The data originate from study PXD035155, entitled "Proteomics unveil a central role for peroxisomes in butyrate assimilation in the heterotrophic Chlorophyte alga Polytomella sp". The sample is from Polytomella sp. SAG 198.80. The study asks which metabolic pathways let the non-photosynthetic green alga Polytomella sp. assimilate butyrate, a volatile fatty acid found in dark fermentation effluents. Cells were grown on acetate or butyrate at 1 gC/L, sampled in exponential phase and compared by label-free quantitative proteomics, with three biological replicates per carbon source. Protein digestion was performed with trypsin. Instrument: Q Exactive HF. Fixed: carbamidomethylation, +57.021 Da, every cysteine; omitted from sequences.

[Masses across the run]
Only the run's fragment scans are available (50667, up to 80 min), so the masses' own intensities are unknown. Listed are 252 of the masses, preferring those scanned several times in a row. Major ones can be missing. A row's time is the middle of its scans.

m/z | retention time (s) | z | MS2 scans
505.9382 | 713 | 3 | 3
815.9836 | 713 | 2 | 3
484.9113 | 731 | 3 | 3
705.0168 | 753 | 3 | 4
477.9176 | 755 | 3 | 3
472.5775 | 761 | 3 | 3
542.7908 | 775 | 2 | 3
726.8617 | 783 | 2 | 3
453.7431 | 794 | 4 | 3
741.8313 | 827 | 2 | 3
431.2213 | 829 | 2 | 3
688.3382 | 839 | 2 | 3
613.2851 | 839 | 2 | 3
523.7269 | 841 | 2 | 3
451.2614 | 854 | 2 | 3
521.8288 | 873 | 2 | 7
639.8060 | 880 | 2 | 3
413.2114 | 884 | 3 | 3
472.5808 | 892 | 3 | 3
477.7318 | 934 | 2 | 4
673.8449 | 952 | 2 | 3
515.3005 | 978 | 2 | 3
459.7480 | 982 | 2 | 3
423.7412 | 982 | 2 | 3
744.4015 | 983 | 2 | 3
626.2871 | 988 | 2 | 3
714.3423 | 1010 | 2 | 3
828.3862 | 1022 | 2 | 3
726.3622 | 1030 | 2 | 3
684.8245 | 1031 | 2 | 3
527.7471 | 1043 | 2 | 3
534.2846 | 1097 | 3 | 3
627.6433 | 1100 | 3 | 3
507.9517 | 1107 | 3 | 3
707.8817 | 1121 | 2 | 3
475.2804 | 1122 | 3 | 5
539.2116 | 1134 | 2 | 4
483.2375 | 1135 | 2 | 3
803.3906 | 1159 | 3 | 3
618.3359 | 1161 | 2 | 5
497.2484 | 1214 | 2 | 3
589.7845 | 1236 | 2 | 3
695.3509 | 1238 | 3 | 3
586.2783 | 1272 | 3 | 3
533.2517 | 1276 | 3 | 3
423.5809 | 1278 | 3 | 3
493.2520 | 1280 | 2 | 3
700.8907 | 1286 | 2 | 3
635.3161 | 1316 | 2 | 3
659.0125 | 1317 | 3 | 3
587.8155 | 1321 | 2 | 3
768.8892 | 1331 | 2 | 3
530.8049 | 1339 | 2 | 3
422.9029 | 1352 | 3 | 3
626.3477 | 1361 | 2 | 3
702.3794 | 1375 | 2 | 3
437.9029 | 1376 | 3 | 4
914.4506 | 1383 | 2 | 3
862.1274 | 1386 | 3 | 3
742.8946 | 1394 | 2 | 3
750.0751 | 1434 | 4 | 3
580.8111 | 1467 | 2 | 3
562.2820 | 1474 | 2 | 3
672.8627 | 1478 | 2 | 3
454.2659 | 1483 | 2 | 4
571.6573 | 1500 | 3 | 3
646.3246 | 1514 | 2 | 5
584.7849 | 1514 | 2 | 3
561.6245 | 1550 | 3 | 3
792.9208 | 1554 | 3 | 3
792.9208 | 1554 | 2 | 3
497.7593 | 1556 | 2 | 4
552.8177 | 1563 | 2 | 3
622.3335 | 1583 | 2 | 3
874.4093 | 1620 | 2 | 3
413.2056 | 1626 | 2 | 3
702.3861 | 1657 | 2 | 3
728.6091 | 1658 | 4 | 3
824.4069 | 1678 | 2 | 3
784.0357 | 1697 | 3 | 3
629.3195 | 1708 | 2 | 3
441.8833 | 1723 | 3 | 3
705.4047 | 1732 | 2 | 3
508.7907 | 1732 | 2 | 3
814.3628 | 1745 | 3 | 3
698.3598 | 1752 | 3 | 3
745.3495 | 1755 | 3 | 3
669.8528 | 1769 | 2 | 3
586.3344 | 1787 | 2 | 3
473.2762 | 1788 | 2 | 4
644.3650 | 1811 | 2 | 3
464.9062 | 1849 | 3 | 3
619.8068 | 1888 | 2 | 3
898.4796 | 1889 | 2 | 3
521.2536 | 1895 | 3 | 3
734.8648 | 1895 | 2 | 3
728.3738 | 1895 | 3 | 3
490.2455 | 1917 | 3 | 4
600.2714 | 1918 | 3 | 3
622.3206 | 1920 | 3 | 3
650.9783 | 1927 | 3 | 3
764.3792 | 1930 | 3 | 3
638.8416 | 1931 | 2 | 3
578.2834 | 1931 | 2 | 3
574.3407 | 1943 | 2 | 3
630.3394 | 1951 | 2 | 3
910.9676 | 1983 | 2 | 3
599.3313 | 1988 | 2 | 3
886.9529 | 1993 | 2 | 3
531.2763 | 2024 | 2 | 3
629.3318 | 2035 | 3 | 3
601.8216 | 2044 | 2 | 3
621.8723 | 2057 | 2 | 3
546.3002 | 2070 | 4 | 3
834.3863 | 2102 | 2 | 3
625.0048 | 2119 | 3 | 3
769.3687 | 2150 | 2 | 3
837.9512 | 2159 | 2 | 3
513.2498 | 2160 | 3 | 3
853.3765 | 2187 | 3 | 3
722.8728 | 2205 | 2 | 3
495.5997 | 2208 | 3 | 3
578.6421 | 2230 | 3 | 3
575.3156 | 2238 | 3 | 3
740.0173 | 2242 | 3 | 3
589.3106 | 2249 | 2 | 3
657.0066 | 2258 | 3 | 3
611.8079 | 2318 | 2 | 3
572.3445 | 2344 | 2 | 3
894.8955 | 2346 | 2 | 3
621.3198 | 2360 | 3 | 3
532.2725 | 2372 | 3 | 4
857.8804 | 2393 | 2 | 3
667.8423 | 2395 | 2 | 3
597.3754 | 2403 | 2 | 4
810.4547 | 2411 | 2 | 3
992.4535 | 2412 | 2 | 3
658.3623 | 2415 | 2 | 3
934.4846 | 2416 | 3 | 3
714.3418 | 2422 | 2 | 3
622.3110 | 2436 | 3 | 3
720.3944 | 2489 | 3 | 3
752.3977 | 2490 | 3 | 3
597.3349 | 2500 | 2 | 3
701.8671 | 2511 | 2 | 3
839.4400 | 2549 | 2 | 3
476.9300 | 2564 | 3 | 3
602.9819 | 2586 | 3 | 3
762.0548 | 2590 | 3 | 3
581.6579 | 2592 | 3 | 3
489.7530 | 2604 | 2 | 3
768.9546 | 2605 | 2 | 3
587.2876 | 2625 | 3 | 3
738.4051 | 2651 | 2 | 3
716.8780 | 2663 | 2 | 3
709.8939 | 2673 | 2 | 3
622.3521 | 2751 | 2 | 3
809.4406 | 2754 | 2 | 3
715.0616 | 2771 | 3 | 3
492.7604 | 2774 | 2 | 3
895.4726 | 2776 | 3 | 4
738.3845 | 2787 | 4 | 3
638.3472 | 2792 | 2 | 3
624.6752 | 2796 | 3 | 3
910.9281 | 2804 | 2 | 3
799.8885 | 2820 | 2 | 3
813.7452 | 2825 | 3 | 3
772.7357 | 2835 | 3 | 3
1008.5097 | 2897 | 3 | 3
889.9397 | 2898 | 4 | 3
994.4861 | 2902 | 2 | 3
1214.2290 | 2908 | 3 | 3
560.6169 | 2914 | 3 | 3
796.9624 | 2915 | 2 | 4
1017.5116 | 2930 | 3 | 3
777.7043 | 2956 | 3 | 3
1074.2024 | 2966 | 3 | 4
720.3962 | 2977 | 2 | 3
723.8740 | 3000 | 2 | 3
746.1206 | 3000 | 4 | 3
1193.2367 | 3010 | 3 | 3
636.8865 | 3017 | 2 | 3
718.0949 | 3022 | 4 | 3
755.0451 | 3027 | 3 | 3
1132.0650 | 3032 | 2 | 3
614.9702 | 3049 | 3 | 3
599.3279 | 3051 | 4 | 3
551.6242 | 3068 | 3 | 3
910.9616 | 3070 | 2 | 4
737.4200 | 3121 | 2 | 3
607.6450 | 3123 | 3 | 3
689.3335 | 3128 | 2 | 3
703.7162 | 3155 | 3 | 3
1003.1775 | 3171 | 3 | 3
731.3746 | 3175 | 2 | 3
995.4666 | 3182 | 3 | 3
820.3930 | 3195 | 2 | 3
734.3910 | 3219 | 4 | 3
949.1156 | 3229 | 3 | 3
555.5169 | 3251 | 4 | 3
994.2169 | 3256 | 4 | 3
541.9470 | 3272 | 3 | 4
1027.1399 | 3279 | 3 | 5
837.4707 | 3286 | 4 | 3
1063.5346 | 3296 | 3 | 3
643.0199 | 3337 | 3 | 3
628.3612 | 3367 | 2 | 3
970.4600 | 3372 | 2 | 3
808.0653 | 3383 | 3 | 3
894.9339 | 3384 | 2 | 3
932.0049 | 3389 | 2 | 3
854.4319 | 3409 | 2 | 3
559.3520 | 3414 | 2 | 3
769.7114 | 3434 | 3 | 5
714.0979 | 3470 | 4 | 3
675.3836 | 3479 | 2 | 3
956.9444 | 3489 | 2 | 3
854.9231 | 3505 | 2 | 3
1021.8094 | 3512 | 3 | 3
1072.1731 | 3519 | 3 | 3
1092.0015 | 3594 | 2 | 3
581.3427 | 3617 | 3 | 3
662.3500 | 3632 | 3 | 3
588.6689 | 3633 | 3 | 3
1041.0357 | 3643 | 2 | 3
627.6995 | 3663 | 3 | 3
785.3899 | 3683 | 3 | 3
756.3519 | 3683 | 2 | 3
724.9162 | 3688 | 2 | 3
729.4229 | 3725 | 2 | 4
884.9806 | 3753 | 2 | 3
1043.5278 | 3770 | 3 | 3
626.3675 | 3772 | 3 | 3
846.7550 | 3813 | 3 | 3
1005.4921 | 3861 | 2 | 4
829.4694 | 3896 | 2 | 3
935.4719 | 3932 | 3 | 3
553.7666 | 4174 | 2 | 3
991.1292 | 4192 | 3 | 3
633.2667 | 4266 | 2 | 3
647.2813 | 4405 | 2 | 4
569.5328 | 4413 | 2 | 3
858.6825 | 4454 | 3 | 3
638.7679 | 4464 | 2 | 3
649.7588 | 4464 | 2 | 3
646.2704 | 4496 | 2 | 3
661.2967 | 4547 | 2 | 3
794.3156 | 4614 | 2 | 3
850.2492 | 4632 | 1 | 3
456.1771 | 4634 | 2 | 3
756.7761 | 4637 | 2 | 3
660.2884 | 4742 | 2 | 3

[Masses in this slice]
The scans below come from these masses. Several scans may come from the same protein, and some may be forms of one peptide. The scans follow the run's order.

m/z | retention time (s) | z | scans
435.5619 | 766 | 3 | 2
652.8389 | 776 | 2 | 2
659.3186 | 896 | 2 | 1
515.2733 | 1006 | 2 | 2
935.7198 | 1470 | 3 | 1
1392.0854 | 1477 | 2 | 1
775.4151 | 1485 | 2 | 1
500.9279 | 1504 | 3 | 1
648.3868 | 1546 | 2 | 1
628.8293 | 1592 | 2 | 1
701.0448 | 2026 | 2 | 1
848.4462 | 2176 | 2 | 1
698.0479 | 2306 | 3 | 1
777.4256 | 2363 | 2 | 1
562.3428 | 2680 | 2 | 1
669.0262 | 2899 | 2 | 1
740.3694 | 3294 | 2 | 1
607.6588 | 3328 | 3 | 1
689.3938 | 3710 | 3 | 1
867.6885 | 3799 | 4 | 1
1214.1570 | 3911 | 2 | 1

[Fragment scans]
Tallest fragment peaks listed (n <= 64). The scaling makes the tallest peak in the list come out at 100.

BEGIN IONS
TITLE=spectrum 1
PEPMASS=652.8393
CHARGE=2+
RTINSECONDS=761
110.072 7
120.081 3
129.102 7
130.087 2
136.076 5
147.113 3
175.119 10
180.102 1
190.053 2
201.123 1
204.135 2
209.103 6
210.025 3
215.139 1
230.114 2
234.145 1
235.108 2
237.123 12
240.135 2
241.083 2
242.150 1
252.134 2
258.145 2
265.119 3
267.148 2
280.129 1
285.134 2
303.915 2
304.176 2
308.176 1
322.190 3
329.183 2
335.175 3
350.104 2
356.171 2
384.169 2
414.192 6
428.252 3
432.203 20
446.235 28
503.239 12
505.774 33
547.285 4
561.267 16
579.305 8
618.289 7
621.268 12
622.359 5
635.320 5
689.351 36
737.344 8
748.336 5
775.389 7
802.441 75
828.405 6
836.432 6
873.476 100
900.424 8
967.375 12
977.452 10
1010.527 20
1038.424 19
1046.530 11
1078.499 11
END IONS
Best match: FFHAIKDGVDR
Confidence: 99%
Protein: Starch synthase, chloroplastic/amyloplastic (PPAR00522_LOCUS4721, A0A7S0USV1, Polytomella parva)
Matched peaks: 110.072 is imm. H; 120.081 is imm. F; 175.119 is y1; 209.103 is int. HA; 267.148 is a2; 285.134 is int. FH; 322.190 is int. HAI; 356.171 is int. FHA; 414.192 is b3-H2O; 428.252 is int. AIKD; 432.203 is b3; 446.235 is y4; 503.239 is b4; 505.774 is y9++; 561.267 is y5; 579.305 is y10++; 689.351 is y6; 802.441 is y7; 873.476 is y8; 1010.527 is y9

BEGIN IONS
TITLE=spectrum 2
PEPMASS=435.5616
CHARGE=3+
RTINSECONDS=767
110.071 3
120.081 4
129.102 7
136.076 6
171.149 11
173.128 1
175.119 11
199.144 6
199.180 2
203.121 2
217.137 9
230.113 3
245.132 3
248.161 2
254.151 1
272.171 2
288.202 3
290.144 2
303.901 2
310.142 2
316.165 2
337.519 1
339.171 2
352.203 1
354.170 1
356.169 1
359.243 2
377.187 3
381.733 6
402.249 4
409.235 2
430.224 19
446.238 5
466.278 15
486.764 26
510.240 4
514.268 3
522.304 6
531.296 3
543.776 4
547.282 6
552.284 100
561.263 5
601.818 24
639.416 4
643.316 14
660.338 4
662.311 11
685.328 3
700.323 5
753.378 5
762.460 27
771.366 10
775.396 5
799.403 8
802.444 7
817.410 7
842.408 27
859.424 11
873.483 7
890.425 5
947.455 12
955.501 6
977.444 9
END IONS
The same neutral mass as scan 1, in a different charge state and at about the same time. Recurring here: that scan's y1, y4, y5, y7 and y8.
Best match: FFHAIKDGVDR
Confidence: 99%
Protein: Starch synthase, chloroplastic/amyloplastic (PPAR00522_LOCUS4721, A0A7S0USV1, Polytomella parva)
Matched peaks: 110.071 is imm. H; 120.081 is imm. F; 175.119 is y1; 290.144 is y2; 337.519 is y9+++; 430.224 is b7++; 446.238 is y4; 561.263 is y5; 802.444 is y7; 842.408 is b7-NH3; 873.483 is y8

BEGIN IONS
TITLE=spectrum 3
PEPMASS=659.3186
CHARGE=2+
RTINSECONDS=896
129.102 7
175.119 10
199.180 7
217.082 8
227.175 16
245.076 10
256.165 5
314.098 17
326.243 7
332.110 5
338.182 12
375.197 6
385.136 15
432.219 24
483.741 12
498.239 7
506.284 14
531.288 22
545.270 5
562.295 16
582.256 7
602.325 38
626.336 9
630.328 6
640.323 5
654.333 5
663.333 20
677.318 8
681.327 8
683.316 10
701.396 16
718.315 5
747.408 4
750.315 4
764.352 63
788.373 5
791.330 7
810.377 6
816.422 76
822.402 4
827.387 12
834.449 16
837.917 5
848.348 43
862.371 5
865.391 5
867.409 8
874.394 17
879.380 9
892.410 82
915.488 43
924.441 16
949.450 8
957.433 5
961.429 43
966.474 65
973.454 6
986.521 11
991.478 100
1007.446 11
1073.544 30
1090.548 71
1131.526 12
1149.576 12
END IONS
Best match: DESAVDVAVGGGGGK
Confidence: 99%
Protein: Stalled ribosome sensor GCN1-like HEAT repeats region domain-containing protein (PPAR00522_LOCUS4136, A0A7S0YBW0, Polytomella parva)
Matched peaks: 129.102 is y1-H2O; 217.082 is a2; 245.076 is b2; 314.098 is b3-H2O; 332.110 is b3; 375.197 is y5; 385.136 is b4-H2O; 432.219 is y6; 531.288 is y7; 602.325 is y8; 701.396 is y9; 816.422 is y10; 915.488 is y11; 986.521 is y12; 1073.544 is y13

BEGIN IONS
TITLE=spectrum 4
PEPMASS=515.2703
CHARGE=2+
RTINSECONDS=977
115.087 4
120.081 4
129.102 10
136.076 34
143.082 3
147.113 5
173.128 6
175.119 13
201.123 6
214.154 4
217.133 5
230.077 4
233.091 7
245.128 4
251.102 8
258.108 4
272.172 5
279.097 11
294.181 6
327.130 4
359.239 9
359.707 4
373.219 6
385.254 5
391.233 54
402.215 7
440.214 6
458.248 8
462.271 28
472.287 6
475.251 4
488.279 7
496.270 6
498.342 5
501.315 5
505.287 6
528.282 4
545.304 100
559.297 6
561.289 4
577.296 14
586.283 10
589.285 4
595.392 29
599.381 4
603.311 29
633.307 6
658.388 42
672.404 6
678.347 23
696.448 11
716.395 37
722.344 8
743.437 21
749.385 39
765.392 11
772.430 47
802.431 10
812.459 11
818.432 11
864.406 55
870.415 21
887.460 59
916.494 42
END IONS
Best match: AADNLGELAR
Confidence: 99%
Protein: Stalled ribosome sensor GCN1-like HEAT repeats region domain-containing protein (PPAR00522_LOCUS4136, A0A7S0YBW0, Polytomella parva)
Matched peaks: 115.087 is a2; 143.082 is b2; 175.119 is y1; 258.108 is b3; 359.239 is y3; 488.279 is y4; 528.282 is y5-NH3; 545.304 is y5; 658.388 is y6; 772.430 is y7; 887.460 is y8

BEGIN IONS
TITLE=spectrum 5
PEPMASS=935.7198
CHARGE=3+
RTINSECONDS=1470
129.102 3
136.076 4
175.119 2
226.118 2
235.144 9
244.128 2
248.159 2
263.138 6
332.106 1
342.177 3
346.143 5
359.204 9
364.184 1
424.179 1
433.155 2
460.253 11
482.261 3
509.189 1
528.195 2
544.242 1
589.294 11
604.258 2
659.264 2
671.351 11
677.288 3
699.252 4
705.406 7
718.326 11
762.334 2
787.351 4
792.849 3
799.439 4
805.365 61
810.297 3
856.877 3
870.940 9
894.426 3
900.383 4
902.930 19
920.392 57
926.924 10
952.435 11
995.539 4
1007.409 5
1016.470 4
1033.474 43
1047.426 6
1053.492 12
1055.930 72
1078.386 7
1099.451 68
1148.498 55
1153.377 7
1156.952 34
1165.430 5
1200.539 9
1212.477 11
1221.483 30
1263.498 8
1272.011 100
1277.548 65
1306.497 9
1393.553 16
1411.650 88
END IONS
Best match: VYTEDSPGDEEGNIEDLDSEETPSR + a sodium ion in place of a proton (+21.982 Da) (site open)
Confidence: 90%
Protein: Starch synthase, chloroplastic/amyloplastic (PPAR00522_LOCUS4721, A0A7S0USV1, Polytomella parva)
Matched peaks: 136.076 is imm. Y; 175.119 is y1; 235.144 is a2; 263.138 is b2; 332.106 is int. EDS; 342.177 is y3-NH3; 359.204 is y3; 364.184 is b3; 433.155 is int. TEDS; 460.253 is y4; 509.189 is int. YTED; 589.294 is y5; 718.326 is y6; 787.351 is y7-H2O; 805.365 is y7; 920.392 is y8; 1007.409 is y18++; 1033.474 is y9; 1047.426 is y19-NH3++; 1055.930 is y19++; 1099.451 is y20++; 1148.498 is y10; 1156.952 is y21++; 1212.477 is y22-H2O++; 1221.483 is y22++; 1263.498 is y23-NH3++; 1272.011 is y23++; 1277.548 is y11

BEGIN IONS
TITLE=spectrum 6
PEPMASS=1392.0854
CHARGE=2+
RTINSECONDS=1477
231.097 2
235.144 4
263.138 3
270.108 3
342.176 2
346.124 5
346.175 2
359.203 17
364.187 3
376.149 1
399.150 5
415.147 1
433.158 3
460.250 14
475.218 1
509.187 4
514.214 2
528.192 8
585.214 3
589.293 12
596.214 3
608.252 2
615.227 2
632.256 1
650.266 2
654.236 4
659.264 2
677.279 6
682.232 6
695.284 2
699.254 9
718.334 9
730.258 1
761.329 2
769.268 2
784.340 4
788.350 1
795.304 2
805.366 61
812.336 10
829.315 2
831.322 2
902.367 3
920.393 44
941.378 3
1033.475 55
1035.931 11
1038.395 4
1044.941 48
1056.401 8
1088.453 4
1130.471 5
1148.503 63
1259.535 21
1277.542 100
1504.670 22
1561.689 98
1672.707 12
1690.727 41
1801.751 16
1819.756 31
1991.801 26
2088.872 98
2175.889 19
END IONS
Relative to scan 5, the neutral mass is about 21.98 Da lighter. Recurring here: that scan's y4, y5, y6, y7, y8, y9, y10 and y11. Shifted by that mass, divided by the ion's charge: scan 5's y19++ to 1044.941, y20++ to 1088.453.
Best match: VYTEDSPGDEEGNIEDLDSEETPSR
Confidence: 99%
Protein: Starch synthase, chloroplastic/amyloplastic (PPAR00522_LOCUS4721, A0A7S0USV1, Polytomella parva)
Matched peaks: 231.097 is int. TE; 235.144 is a2; 263.138 is b2; 270.108 is int. PGD; 342.176 is y3-NH3; 346.124 is int. TED; 346.175 is b3-H2O; 359.203 is y3; 364.187 is b3; 399.150 is int. PGDE; 433.158 is int. TEDS; 460.250 is y4; 475.218 is b4-H2O; 509.187 is int. YTED; 528.192 is int. PGDEE; 585.214 is int. PGDEEG; 589.293 is y5; 608.252 is b5; 677.279 is b6-H2O; 695.284 is b6; 718.334 is y6; 805.366 is y7; 920.393 is y8; 1033.475 is y9; 1035.931 is y19-H2O++; 1044.941 is y19++; 1088.453 is y20++; 1148.503 is y10; 1259.535 is y11-H2O; 1277.542 is y11; 1504.670 is y13; 1561.689 is y14; 1672.707 is y15-H2O; 1690.727 is y15; 1801.751 is y16-H2O; 1819.756 is y16; 1991.801 is y18; 2088.872 is y19; 2175.889 is y20

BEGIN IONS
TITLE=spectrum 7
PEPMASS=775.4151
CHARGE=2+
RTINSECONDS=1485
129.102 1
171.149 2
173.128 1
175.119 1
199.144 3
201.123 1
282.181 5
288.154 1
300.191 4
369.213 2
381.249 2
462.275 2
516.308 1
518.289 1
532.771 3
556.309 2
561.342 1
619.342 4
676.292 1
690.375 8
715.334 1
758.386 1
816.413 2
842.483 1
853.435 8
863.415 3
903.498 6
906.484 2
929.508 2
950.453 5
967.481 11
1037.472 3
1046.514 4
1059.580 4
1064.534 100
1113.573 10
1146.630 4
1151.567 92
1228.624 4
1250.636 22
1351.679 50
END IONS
Best match: VVTVSPNYATEITR
Confidence: 99%
Protein: Starch synthase, chloroplastic/amyloplastic (PPAR00522_LOCUS4721, A0A7S0USV1, Polytomella parva)
Matched peaks: 171.149 is a2; 173.128 is int. VT-CO; 175.119 is y1; 199.144 is b2; 201.123 is int. VT; 282.181 is b3-H2O; 288.154 is int. TVS; 300.191 is b3; 381.249 is b4-H2O; 518.289 is y4; 532.771 is y9++; 619.342 is y5; 676.292 is int. PNYATE; 690.375 is y6; 853.435 is y7; 950.453 is y8-NH3; 967.481 is y8; 1046.514 is y9-H2O; 1064.534 is y9; 1151.567 is y10; 1250.636 is y11; 1351.679 is y12

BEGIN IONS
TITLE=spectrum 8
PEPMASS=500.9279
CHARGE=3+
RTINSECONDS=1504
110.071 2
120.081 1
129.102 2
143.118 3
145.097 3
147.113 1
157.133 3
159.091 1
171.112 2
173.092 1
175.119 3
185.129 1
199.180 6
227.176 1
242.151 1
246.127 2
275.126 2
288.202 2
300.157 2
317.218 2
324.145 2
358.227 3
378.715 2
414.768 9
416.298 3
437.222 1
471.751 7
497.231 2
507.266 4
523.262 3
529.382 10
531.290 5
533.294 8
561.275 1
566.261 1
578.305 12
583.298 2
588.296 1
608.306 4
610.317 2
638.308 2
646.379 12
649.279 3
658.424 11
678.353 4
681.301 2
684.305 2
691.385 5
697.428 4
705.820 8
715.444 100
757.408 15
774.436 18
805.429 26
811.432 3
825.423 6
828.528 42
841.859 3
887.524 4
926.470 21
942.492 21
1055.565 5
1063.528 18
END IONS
Best match: TALCIHNIAFQGR
Confidence: 99%
Protein: Starch synthase, chloroplastic/amyloplastic (PPAR00522_LOCUS4721, A0A7S0USV1, Polytomella parva)
Matched peaks: 110.071 is imm. H; 120.081 is imm. F; 145.097 is a2; 173.092 is b2; 175.119 is y1; 471.751 is y8++; 507.266 is y4; 561.275 is y5-NH3; 578.305 is y5; 608.306 is y10++; 691.385 is y6; 805.429 is y7; 942.492 is y8; 1055.565 is y9

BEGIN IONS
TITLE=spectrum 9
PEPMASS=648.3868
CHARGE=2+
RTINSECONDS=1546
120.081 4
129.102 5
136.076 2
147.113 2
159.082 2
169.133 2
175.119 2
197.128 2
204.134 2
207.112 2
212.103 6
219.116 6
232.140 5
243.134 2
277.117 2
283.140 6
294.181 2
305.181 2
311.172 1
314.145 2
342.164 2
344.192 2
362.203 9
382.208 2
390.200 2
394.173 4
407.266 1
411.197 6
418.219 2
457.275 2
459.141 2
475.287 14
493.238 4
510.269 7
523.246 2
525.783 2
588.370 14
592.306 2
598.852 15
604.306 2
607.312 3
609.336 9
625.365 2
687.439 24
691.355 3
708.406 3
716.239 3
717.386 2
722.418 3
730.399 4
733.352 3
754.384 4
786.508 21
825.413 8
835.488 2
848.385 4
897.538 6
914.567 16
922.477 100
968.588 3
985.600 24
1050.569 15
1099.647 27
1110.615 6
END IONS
Best match: VPNAQVVILGTGK
Confidence: 99%
Protein: Starch synthase, chloroplastic/amyloplastic (PPAR00522_LOCUS4721, A0A7S0USV1, Polytomella parva)
Matched peaks: 129.102 is y1-H2O; 147.113 is y1; 169.133 is a2; 197.128 is b2; 204.134 is y2; 212.103 is int. PN; 283.140 is int. PNA; 305.181 is y3; 311.172 is b3; 314.145 is int. NAQ; 344.192 is y4-H2O; 362.203 is y4; 382.208 is b4; 411.197 is int. PNAQ; 457.275 is y5-H2O; 475.287 is y5; 493.238 is b5-NH3; 510.269 is b5; 588.370 is y6; 592.306 is b6-NH3; 598.852 is y12++; 609.336 is b6; 687.439 is y7; 708.406 is b7; 786.508 is y8; 897.538 is y9-NH3; 914.567 is y9; 985.600 is y10; 1099.647 is y11

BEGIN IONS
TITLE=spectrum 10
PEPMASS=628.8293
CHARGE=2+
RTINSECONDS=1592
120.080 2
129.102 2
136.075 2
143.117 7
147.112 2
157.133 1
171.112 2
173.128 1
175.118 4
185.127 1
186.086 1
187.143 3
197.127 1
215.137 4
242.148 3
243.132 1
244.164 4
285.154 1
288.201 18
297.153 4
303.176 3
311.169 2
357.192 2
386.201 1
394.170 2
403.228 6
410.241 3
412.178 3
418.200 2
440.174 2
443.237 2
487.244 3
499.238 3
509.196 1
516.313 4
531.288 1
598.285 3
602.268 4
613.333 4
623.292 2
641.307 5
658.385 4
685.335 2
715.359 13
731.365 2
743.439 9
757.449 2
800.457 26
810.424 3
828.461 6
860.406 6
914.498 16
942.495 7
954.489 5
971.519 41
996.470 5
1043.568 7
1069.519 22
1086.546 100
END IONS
Best match: ELANILDENPK selected as M+1
Confidence: 90%
Protein: Dynein heavy chain (PPAR00522_LOCUS20519, A0A7S0VLJ4, Polytomella parva)
Matched peaks: 129.102 is y1-H2O; 147.112 is y1; 215.137 is a2; 243.132 is b2; 244.164 is y2; 487.244 is y4; 602.268 is y5; 715.359 is y6; 810.424 is y7-H2O; 828.461 is y7; 942.495 is y8

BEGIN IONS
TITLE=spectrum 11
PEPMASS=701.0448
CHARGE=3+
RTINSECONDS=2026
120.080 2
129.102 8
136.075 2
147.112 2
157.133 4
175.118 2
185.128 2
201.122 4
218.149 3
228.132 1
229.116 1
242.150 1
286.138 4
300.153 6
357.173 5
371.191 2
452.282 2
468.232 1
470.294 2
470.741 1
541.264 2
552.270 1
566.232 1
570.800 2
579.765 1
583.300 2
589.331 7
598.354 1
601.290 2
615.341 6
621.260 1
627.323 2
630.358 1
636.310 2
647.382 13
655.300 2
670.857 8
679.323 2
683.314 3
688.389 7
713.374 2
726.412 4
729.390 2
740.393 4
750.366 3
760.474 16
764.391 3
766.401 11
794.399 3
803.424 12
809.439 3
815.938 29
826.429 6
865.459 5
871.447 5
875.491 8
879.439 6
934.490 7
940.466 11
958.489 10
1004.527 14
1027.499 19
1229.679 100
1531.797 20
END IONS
Best match: ALDAVVSSQPKEDLPLYVR selected as M+1
Confidence: 99%
Protein: Stalled ribosome sensor GCN1-like HEAT repeats region domain-containing protein (PPAR00522_LOCUS4136, A0A7S0YBW0, Polytomella parva)
Matched peaks: 136.075 is imm. Y; 157.133 is a2; 175.118 is y1; 185.128 is b2; 201.122 is int. LD-CO; 229.116 is int. LD; 286.138 is int. DAV; 300.153 is b3; 371.191 is b4; 583.300 is int. PKEDL; 615.341 is y10++; 630.358 is y5-NH3; 647.382 is y5; 670.857 is y11-NH3++; 760.474 is y6; 766.401 is y13++; 815.938 is y14++; 871.447 is b9; 875.491 is y7; 1004.527 is y8; 1229.679 is y10; 1531.797 is y13

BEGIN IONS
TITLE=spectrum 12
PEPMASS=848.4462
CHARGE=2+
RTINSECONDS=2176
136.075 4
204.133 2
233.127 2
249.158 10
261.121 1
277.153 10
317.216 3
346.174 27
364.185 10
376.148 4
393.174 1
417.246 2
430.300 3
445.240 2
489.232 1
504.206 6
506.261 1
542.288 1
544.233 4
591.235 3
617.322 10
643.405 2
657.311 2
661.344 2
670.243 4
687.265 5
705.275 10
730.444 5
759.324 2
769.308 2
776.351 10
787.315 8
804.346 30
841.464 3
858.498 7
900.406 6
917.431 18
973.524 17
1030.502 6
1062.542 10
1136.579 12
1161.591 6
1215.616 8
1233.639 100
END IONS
Best match: YLSVPYDQSNVILGK
Confidence: 99%
Protein: Starch synthase, chloroplastic/amyloplastic (PPAR00522_LOCUS4721, A0A7S0USV1, Polytomella parva)
Matched peaks: 136.075 is imm. Y; 204.133 is y2; 233.127 is int. PY-CO; 249.158 is a2; 261.121 is int. PY; 277.153 is b2; 317.216 is y3; 346.174 is b3-H2O; 364.185 is b3; 376.148 is int. PYD; 430.300 is y4; 445.240 is b4-H2O; 504.206 is int. PYDQ; 542.288 is b5-H2O; 591.235 is int. PYDQS; 617.322 is y11++; 643.405 is y6; 705.275 is int. PYDQSN; 730.444 is y7; 841.464 is y8-NH3; 858.498 is y8; 973.524 is y9; 1136.579 is y10; 1215.616 is y11-H2O; 1233.639 is y11

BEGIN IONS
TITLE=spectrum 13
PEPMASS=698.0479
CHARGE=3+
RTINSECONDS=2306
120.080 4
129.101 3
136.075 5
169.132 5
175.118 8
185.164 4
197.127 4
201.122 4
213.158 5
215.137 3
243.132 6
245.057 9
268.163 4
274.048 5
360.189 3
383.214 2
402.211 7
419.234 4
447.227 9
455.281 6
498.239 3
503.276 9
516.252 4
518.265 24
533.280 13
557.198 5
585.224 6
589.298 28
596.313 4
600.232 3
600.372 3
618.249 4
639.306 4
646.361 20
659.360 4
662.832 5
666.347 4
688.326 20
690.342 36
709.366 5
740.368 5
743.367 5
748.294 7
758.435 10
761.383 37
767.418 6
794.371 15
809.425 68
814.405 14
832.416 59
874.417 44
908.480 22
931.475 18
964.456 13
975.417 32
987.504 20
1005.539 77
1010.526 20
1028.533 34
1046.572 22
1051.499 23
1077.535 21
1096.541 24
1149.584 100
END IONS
Best match: VLLEGPTGPLSPVAATAAASNR
Confidence: 99%
Protein: Stalled ribosome sensor GCN1-like HEAT repeats region domain-containing protein (PPAR00522_LOCUS4136, A0A7S0YBW0, Polytomella parva)
Matched peaks: 175.118 is y1; 185.164 is a2; 213.158 is b2; 268.163 is int. GPL; 447.227 is y4; 455.281 is b4; 518.265 is y5; 589.298 is y6; 690.342 is y7; 743.367 is y8-H2O; 761.383 is y8; 767.418 is b8; 814.405 is y9-H2O; 832.416 is y9; 931.475 is y20-H2O++; 1010.526 is y11-H2O; 1028.533 is y11; 1046.572 is b11-H2O

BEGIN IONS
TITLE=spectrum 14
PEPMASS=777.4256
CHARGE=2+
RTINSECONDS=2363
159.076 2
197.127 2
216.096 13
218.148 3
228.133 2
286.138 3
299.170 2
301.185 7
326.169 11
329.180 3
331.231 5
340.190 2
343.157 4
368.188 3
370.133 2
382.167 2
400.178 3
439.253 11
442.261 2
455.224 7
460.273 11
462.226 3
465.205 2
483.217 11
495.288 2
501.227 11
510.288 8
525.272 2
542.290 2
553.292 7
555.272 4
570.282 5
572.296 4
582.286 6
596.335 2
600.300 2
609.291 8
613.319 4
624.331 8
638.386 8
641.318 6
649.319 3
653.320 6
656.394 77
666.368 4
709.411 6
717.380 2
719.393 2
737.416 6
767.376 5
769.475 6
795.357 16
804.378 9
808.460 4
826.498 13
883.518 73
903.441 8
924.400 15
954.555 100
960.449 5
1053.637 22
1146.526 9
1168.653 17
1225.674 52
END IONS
Best match: TGGLGDVAGGLPVELAK
Confidence: 99%
Protein: Starch synthase, chloroplastic/amyloplastic (PPAR00522_LOCUS4721, A0A7S0USV1, Polytomella parva)
Matched peaks: 159.076 is b2; 197.127 is int. PV; 216.096 is b3; 218.148 is y2; 228.133 is int. GGL; 286.138 is int. LGD; 299.170 is int. AGGL; 301.185 is a4; 326.169 is int. PVE; 329.180 is b4; 331.231 is y3; 343.157 is int. GLGD; 368.188 is b5-H2O; 439.253 is int. LPVE; 442.261 is y9++; 460.273 is y4; 483.217 is b6-H2O; 501.227 is b6; 510.288 is int. PVELA; 572.296 is a7; 582.286 is b7-H2O; 600.300 is b7; 638.386 is y6-H2O; 653.320 is b8-H2O; 656.394 is y6; 769.475 is y7; 826.498 is y8; 883.518 is y9; 954.555 is y10; 1168.653 is y12; 1225.674 is y13

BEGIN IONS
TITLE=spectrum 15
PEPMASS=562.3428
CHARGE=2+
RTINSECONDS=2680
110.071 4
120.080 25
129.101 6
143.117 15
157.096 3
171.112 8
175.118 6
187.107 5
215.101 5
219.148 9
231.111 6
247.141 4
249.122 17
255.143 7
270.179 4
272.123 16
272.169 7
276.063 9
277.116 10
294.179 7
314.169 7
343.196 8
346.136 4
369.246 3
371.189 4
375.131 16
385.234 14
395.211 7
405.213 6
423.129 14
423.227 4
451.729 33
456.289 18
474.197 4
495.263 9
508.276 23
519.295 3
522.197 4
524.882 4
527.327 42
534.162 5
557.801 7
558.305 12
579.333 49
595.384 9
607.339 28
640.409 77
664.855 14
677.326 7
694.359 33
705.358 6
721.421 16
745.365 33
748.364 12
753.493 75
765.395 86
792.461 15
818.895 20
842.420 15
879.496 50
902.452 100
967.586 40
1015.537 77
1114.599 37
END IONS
Best match: GVDVLIAALPR
Confidence: 99%
Protein: Starch synthase, chloroplastic/amyloplastic (PPAR00522_LOCUS4721, A0A7S0USV1, Polytomella parva)
Matched peaks: 129.101 is a2; 157.096 is b2; 175.118 is y1; 255.143 is y2-NH3; 272.123 is b3; 272.169 is y2; 314.169 is int. VDV; 343.196 is a4; 369.246 is int. LIAA; 371.189 is b4; 456.289 is y4; 527.327 is y5; 640.409 is y6; 721.421 is b8-H2O; 753.493 is y7; 967.586 is y9

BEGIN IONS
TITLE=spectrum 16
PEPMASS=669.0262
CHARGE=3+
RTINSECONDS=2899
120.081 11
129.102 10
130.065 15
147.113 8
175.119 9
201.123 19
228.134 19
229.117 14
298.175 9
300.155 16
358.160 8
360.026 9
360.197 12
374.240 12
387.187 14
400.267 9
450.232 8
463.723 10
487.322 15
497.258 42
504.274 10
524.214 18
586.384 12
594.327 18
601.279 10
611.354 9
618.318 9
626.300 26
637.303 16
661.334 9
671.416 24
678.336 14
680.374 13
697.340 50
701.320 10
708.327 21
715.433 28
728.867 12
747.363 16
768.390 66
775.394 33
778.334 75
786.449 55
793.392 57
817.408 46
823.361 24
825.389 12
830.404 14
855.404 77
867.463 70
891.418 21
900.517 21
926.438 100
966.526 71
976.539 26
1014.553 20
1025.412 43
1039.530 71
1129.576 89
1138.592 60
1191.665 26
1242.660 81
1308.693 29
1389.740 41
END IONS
Best match: DLAFLHAVVLASAAEHAGGR
Confidence: 99%
Protein: Stalled ribosome sensor GCN1-like HEAT repeats region domain-containing protein (PPAR00522_LOCUS4136, A0A7S0YBW0, Polytomella parva)
Matched peaks: 120.081 is imm. F; 175.119 is y1; 201.123 is a2; 229.117 is b2; 300.155 is b3; 360.197 is y4; 463.723 is y10++; 497.258 is y5; 626.300 is y6; 697.340 is y7; 768.390 is b7; 855.404 is y9; 867.463 is b8; 926.438 is y10; 966.526 is b9; 1039.530 is y11; 1138.592 is y12; 1308.693 is y14

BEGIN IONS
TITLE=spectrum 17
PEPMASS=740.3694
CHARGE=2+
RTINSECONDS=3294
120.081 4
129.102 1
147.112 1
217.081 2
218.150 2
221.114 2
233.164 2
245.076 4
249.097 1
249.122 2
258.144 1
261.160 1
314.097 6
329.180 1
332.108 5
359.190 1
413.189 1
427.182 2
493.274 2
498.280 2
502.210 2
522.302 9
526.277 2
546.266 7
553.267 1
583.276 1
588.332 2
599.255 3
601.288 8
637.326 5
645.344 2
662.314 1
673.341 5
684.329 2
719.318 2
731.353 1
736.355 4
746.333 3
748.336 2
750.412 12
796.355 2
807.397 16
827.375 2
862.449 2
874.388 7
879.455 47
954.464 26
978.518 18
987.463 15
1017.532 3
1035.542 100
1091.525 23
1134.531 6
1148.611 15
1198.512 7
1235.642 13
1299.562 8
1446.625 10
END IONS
Best match: DESLGVELDSFLR
Confidence: 99%
Protein: Starch synthase, chloroplastic/amyloplastic (PPAR00522_LOCUS4721, A0A7S0USV1, Polytomella parva)
Matched peaks: 120.081 is imm. F; 217.081 is a2; 233.164 is int. FL-CO; 245.076 is b2; 258.144 is int. SLG; 261.160 is int. FL; 314.097 is b3-H2O; 332.108 is b3; 427.182 is b4-H2O; 502.210 is b5; 522.302 is y4; 583.276 is b6-H2O; 601.288 is b6; 637.326 is y5; 731.353 is parent-H2O++; 750.412 is y6; 879.455 is y7; 978.518 is y8; 1017.532 is y9-H2O; 1035.542 is y9; 1148.611 is y10; 1235.642 is y11

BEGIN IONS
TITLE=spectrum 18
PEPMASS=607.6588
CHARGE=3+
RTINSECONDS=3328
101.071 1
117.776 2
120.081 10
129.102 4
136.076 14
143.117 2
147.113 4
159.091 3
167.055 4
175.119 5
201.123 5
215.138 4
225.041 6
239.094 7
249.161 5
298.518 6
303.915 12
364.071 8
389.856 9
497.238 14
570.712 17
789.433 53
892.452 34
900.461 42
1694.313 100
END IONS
Best match: unidentified

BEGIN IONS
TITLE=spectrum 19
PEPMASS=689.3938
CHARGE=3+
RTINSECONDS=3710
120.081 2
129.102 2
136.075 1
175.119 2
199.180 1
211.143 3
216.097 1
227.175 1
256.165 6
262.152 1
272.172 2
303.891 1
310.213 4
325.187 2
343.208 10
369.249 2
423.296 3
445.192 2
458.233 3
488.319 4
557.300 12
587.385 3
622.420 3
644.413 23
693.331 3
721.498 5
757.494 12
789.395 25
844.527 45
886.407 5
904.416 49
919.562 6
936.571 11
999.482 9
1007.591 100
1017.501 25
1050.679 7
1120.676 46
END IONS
Best match: FPSEVKAAILYSLGVLLSR selected as M+3
Confidence: 99%
Protein: Stalled ribosome sensor GCN1-like HEAT repeats region domain-containing protein (PPAR00522_LOCUS4136, A0A7S0YBW0, Polytomella parva)
Matched peaks: 120.081 is imm. F; 136.075 is imm. Y; 175.119 is y1; 199.180 is int. IL-CO; 227.175 is int. IL; 256.165 is int. AAI; 262.152 is y2; 369.249 is int. AAIL; 488.319 is y4; 587.385 is y5; 644.413 is y6; 757.494 is y7; 844.527 is y8; 1007.591 is y9; 1120.676 is y10

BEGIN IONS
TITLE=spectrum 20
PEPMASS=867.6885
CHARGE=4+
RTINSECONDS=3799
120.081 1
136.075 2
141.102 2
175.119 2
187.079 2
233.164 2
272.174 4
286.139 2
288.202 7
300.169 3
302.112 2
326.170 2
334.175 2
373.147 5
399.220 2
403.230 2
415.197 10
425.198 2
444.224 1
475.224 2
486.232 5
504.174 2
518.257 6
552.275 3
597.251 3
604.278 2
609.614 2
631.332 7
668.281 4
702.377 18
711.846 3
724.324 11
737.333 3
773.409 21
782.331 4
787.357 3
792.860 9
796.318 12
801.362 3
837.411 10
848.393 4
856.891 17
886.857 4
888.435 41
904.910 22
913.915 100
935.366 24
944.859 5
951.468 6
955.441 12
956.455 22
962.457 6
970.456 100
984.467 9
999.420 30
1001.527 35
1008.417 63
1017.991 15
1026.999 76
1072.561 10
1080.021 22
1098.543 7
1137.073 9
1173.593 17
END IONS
Best match: ELTDQRPDLHSEYQNLLLETALDAALDDIR
Confidence: 99%
Protein: Uncharacterized protein (PPAR00522_LOCUS2402, A0A7S0UT38, Polytomella parva)
Matched peaks: 136.075 is imm. Y; 175.119 is y1; 288.202 is y2; 326.170 is b3-H2O; 403.230 is y3; 518.257 is y4; 609.614 is b15+++; 631.332 is y5; 702.377 is y6; 773.409 is y7; 792.860 is b13++; 848.393 is b14-NH3++; 856.891 is b14++; 888.435 is y8; 904.910 is b15-H2O++; 913.915 is b15++; 955.441 is b8; 970.456 is b16++; 1001.527 is y9; 1017.991 is b17-H2O++; 1026.999 is b17++; 1072.561 is y10; 1098.543 is b29+++; 1173.593 is y11

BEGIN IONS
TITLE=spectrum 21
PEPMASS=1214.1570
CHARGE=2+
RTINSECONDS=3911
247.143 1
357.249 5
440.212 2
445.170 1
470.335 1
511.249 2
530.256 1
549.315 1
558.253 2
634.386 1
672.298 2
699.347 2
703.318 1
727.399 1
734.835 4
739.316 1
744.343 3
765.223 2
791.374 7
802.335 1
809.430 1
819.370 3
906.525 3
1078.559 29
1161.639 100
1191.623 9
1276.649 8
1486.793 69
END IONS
Best match: QSLQAELGLPIDPSAPLFGFIGR selected as M+1
Confidence: 60%
Protein: Starch synthase, chloroplastic/amyloplastic (PPAR00522_LOCUS4721, A0A7S0USV1, Polytomella parva), if the peptide is right
Matched peaks: 440.212 is b4-NH3; 511.249 is b5-NH3; 549.315 is y5; 809.430 is b8-H2O; 906.525 is y8; 1161.639 is y11; 1276.649 is y12; 1486.793 is y14

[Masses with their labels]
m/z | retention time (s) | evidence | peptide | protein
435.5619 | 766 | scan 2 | FFHAIKDGVDR | Starch synthase, chloroplastic/amyloplastic (A0A7S0USV1)
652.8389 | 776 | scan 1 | FFHAIKDGVDR | Starch synthase, chloroplastic/amyloplastic (A0A7S0USV1)
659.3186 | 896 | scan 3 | DESAVDVAVGGGGGK | Stalled ribosome sensor GCN1-like HEAT repeats region domain-containing protein (A0A7S0YBW0)
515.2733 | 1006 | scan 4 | AADNLGELAR | Stalled ribosome sensor GCN1-like HEAT repeats region domain-containing protein (A0A7S0YBW0)
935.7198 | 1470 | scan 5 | VYTEDSPGDEEGNIEDLDSEETPSR, carrying a sodium ion in place of a proton (+21.982 Da) at an undetermined site | Starch synthase, chloroplastic/amyloplastic (A0A7S0USV1)
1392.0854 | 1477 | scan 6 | VYTEDSPGDEEGNIEDLDSEETPSR | Starch synthase, chloroplastic/amyloplastic (A0A7S0USV1)
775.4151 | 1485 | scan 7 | VVTVSPNYATEITR | Starch synthase, chloroplastic/amyloplastic (A0A7S0USV1)
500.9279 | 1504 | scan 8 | TALCIHNIAFQGR | Starch synthase, chloroplastic/amyloplastic (A0A7S0USV1)
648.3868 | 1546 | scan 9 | VPNAQVVILGTGK | Starch synthase, chloroplastic/amyloplastic (A0A7S0USV1)
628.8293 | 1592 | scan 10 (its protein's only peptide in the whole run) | ELANILDENPK selected as M+1 | Dynein heavy chain (A0A7S0VLJ4) (rests on one peptide)
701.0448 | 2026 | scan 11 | ALDAVVSSQPKEDLPLYVR selected as M+1 | Stalled ribosome sensor GCN1-like HEAT repeats region domain-containing protein (A0A7S0YBW0)
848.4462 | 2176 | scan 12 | YLSVPYDQSNVILGK | Starch synthase, chloroplastic/amyloplastic (A0A7S0USV1)
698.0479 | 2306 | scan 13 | VLLEGPTGPLSPVAATAAASNR | Stalled ribosome sensor GCN1-like HEAT repeats region domain-containing protein (A0A7S0YBW0)
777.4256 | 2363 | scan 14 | TGGLGDVAGGLPVELAK | Starch synthase, chloroplastic/amyloplastic (A0A7S0USV1)
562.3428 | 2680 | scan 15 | GVDVLIAALPR | Starch synthase, chloroplastic/amyloplastic (A0A7S0USV1)
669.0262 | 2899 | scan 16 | DLAFLHAVVLASAAEHAGGR | Stalled ribosome sensor GCN1-like HEAT repeats region domain-containing protein (A0A7S0YBW0)
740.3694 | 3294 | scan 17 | DESLGVELDSFLR | Starch synthase, chloroplastic/amyloplastic (A0A7S0USV1)
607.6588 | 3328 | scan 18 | no label | -
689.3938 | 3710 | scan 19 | FPSEVKAAILYSLGVLLSR selected as M+3 | Stalled ribosome sensor GCN1-like HEAT repeats region domain-containing protein (A0A7S0YBW0)
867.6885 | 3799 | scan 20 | ELTDQRPDLHSEYQNLLLETALDAALDDIR | Uncharacterized protein (A0A7S0UT38)
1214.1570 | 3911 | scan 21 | QSLQAELGLPIDPSAPLFGFIGR selected as M+1 (uncertain) | Starch synthase, chloroplastic/amyloplastic (A0A7S0USV1), if the peptide is right

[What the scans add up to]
- Scans 1, 2, 5, 6, 7, 8, 9, 12, 14, 15 and 17: 9 peptides of Starch synthase, chloroplastic/amyloplastic (PPAR00522_LOCUS4721, A0A7S0USV1, Polytomella parva). These scans cover residues 117-133, 167-177, 266-278, 306-330, 348-374, 397-411, 444-454 and 459-471 of its 500 residues. Scan 21 may belong here too.
- Scans 3, 4, 11, 13, 16 and 19: 6 peptides of Stalled ribosome sensor GCN1-like HEAT repeats region domain-containing protein (PPAR00522_LOCUS4136, A0A7S0YBW0, Polytomella parva). These scans cover residues 447-461, 641-659, 790-808, 839-848 and 943-984 of its 1078 residues.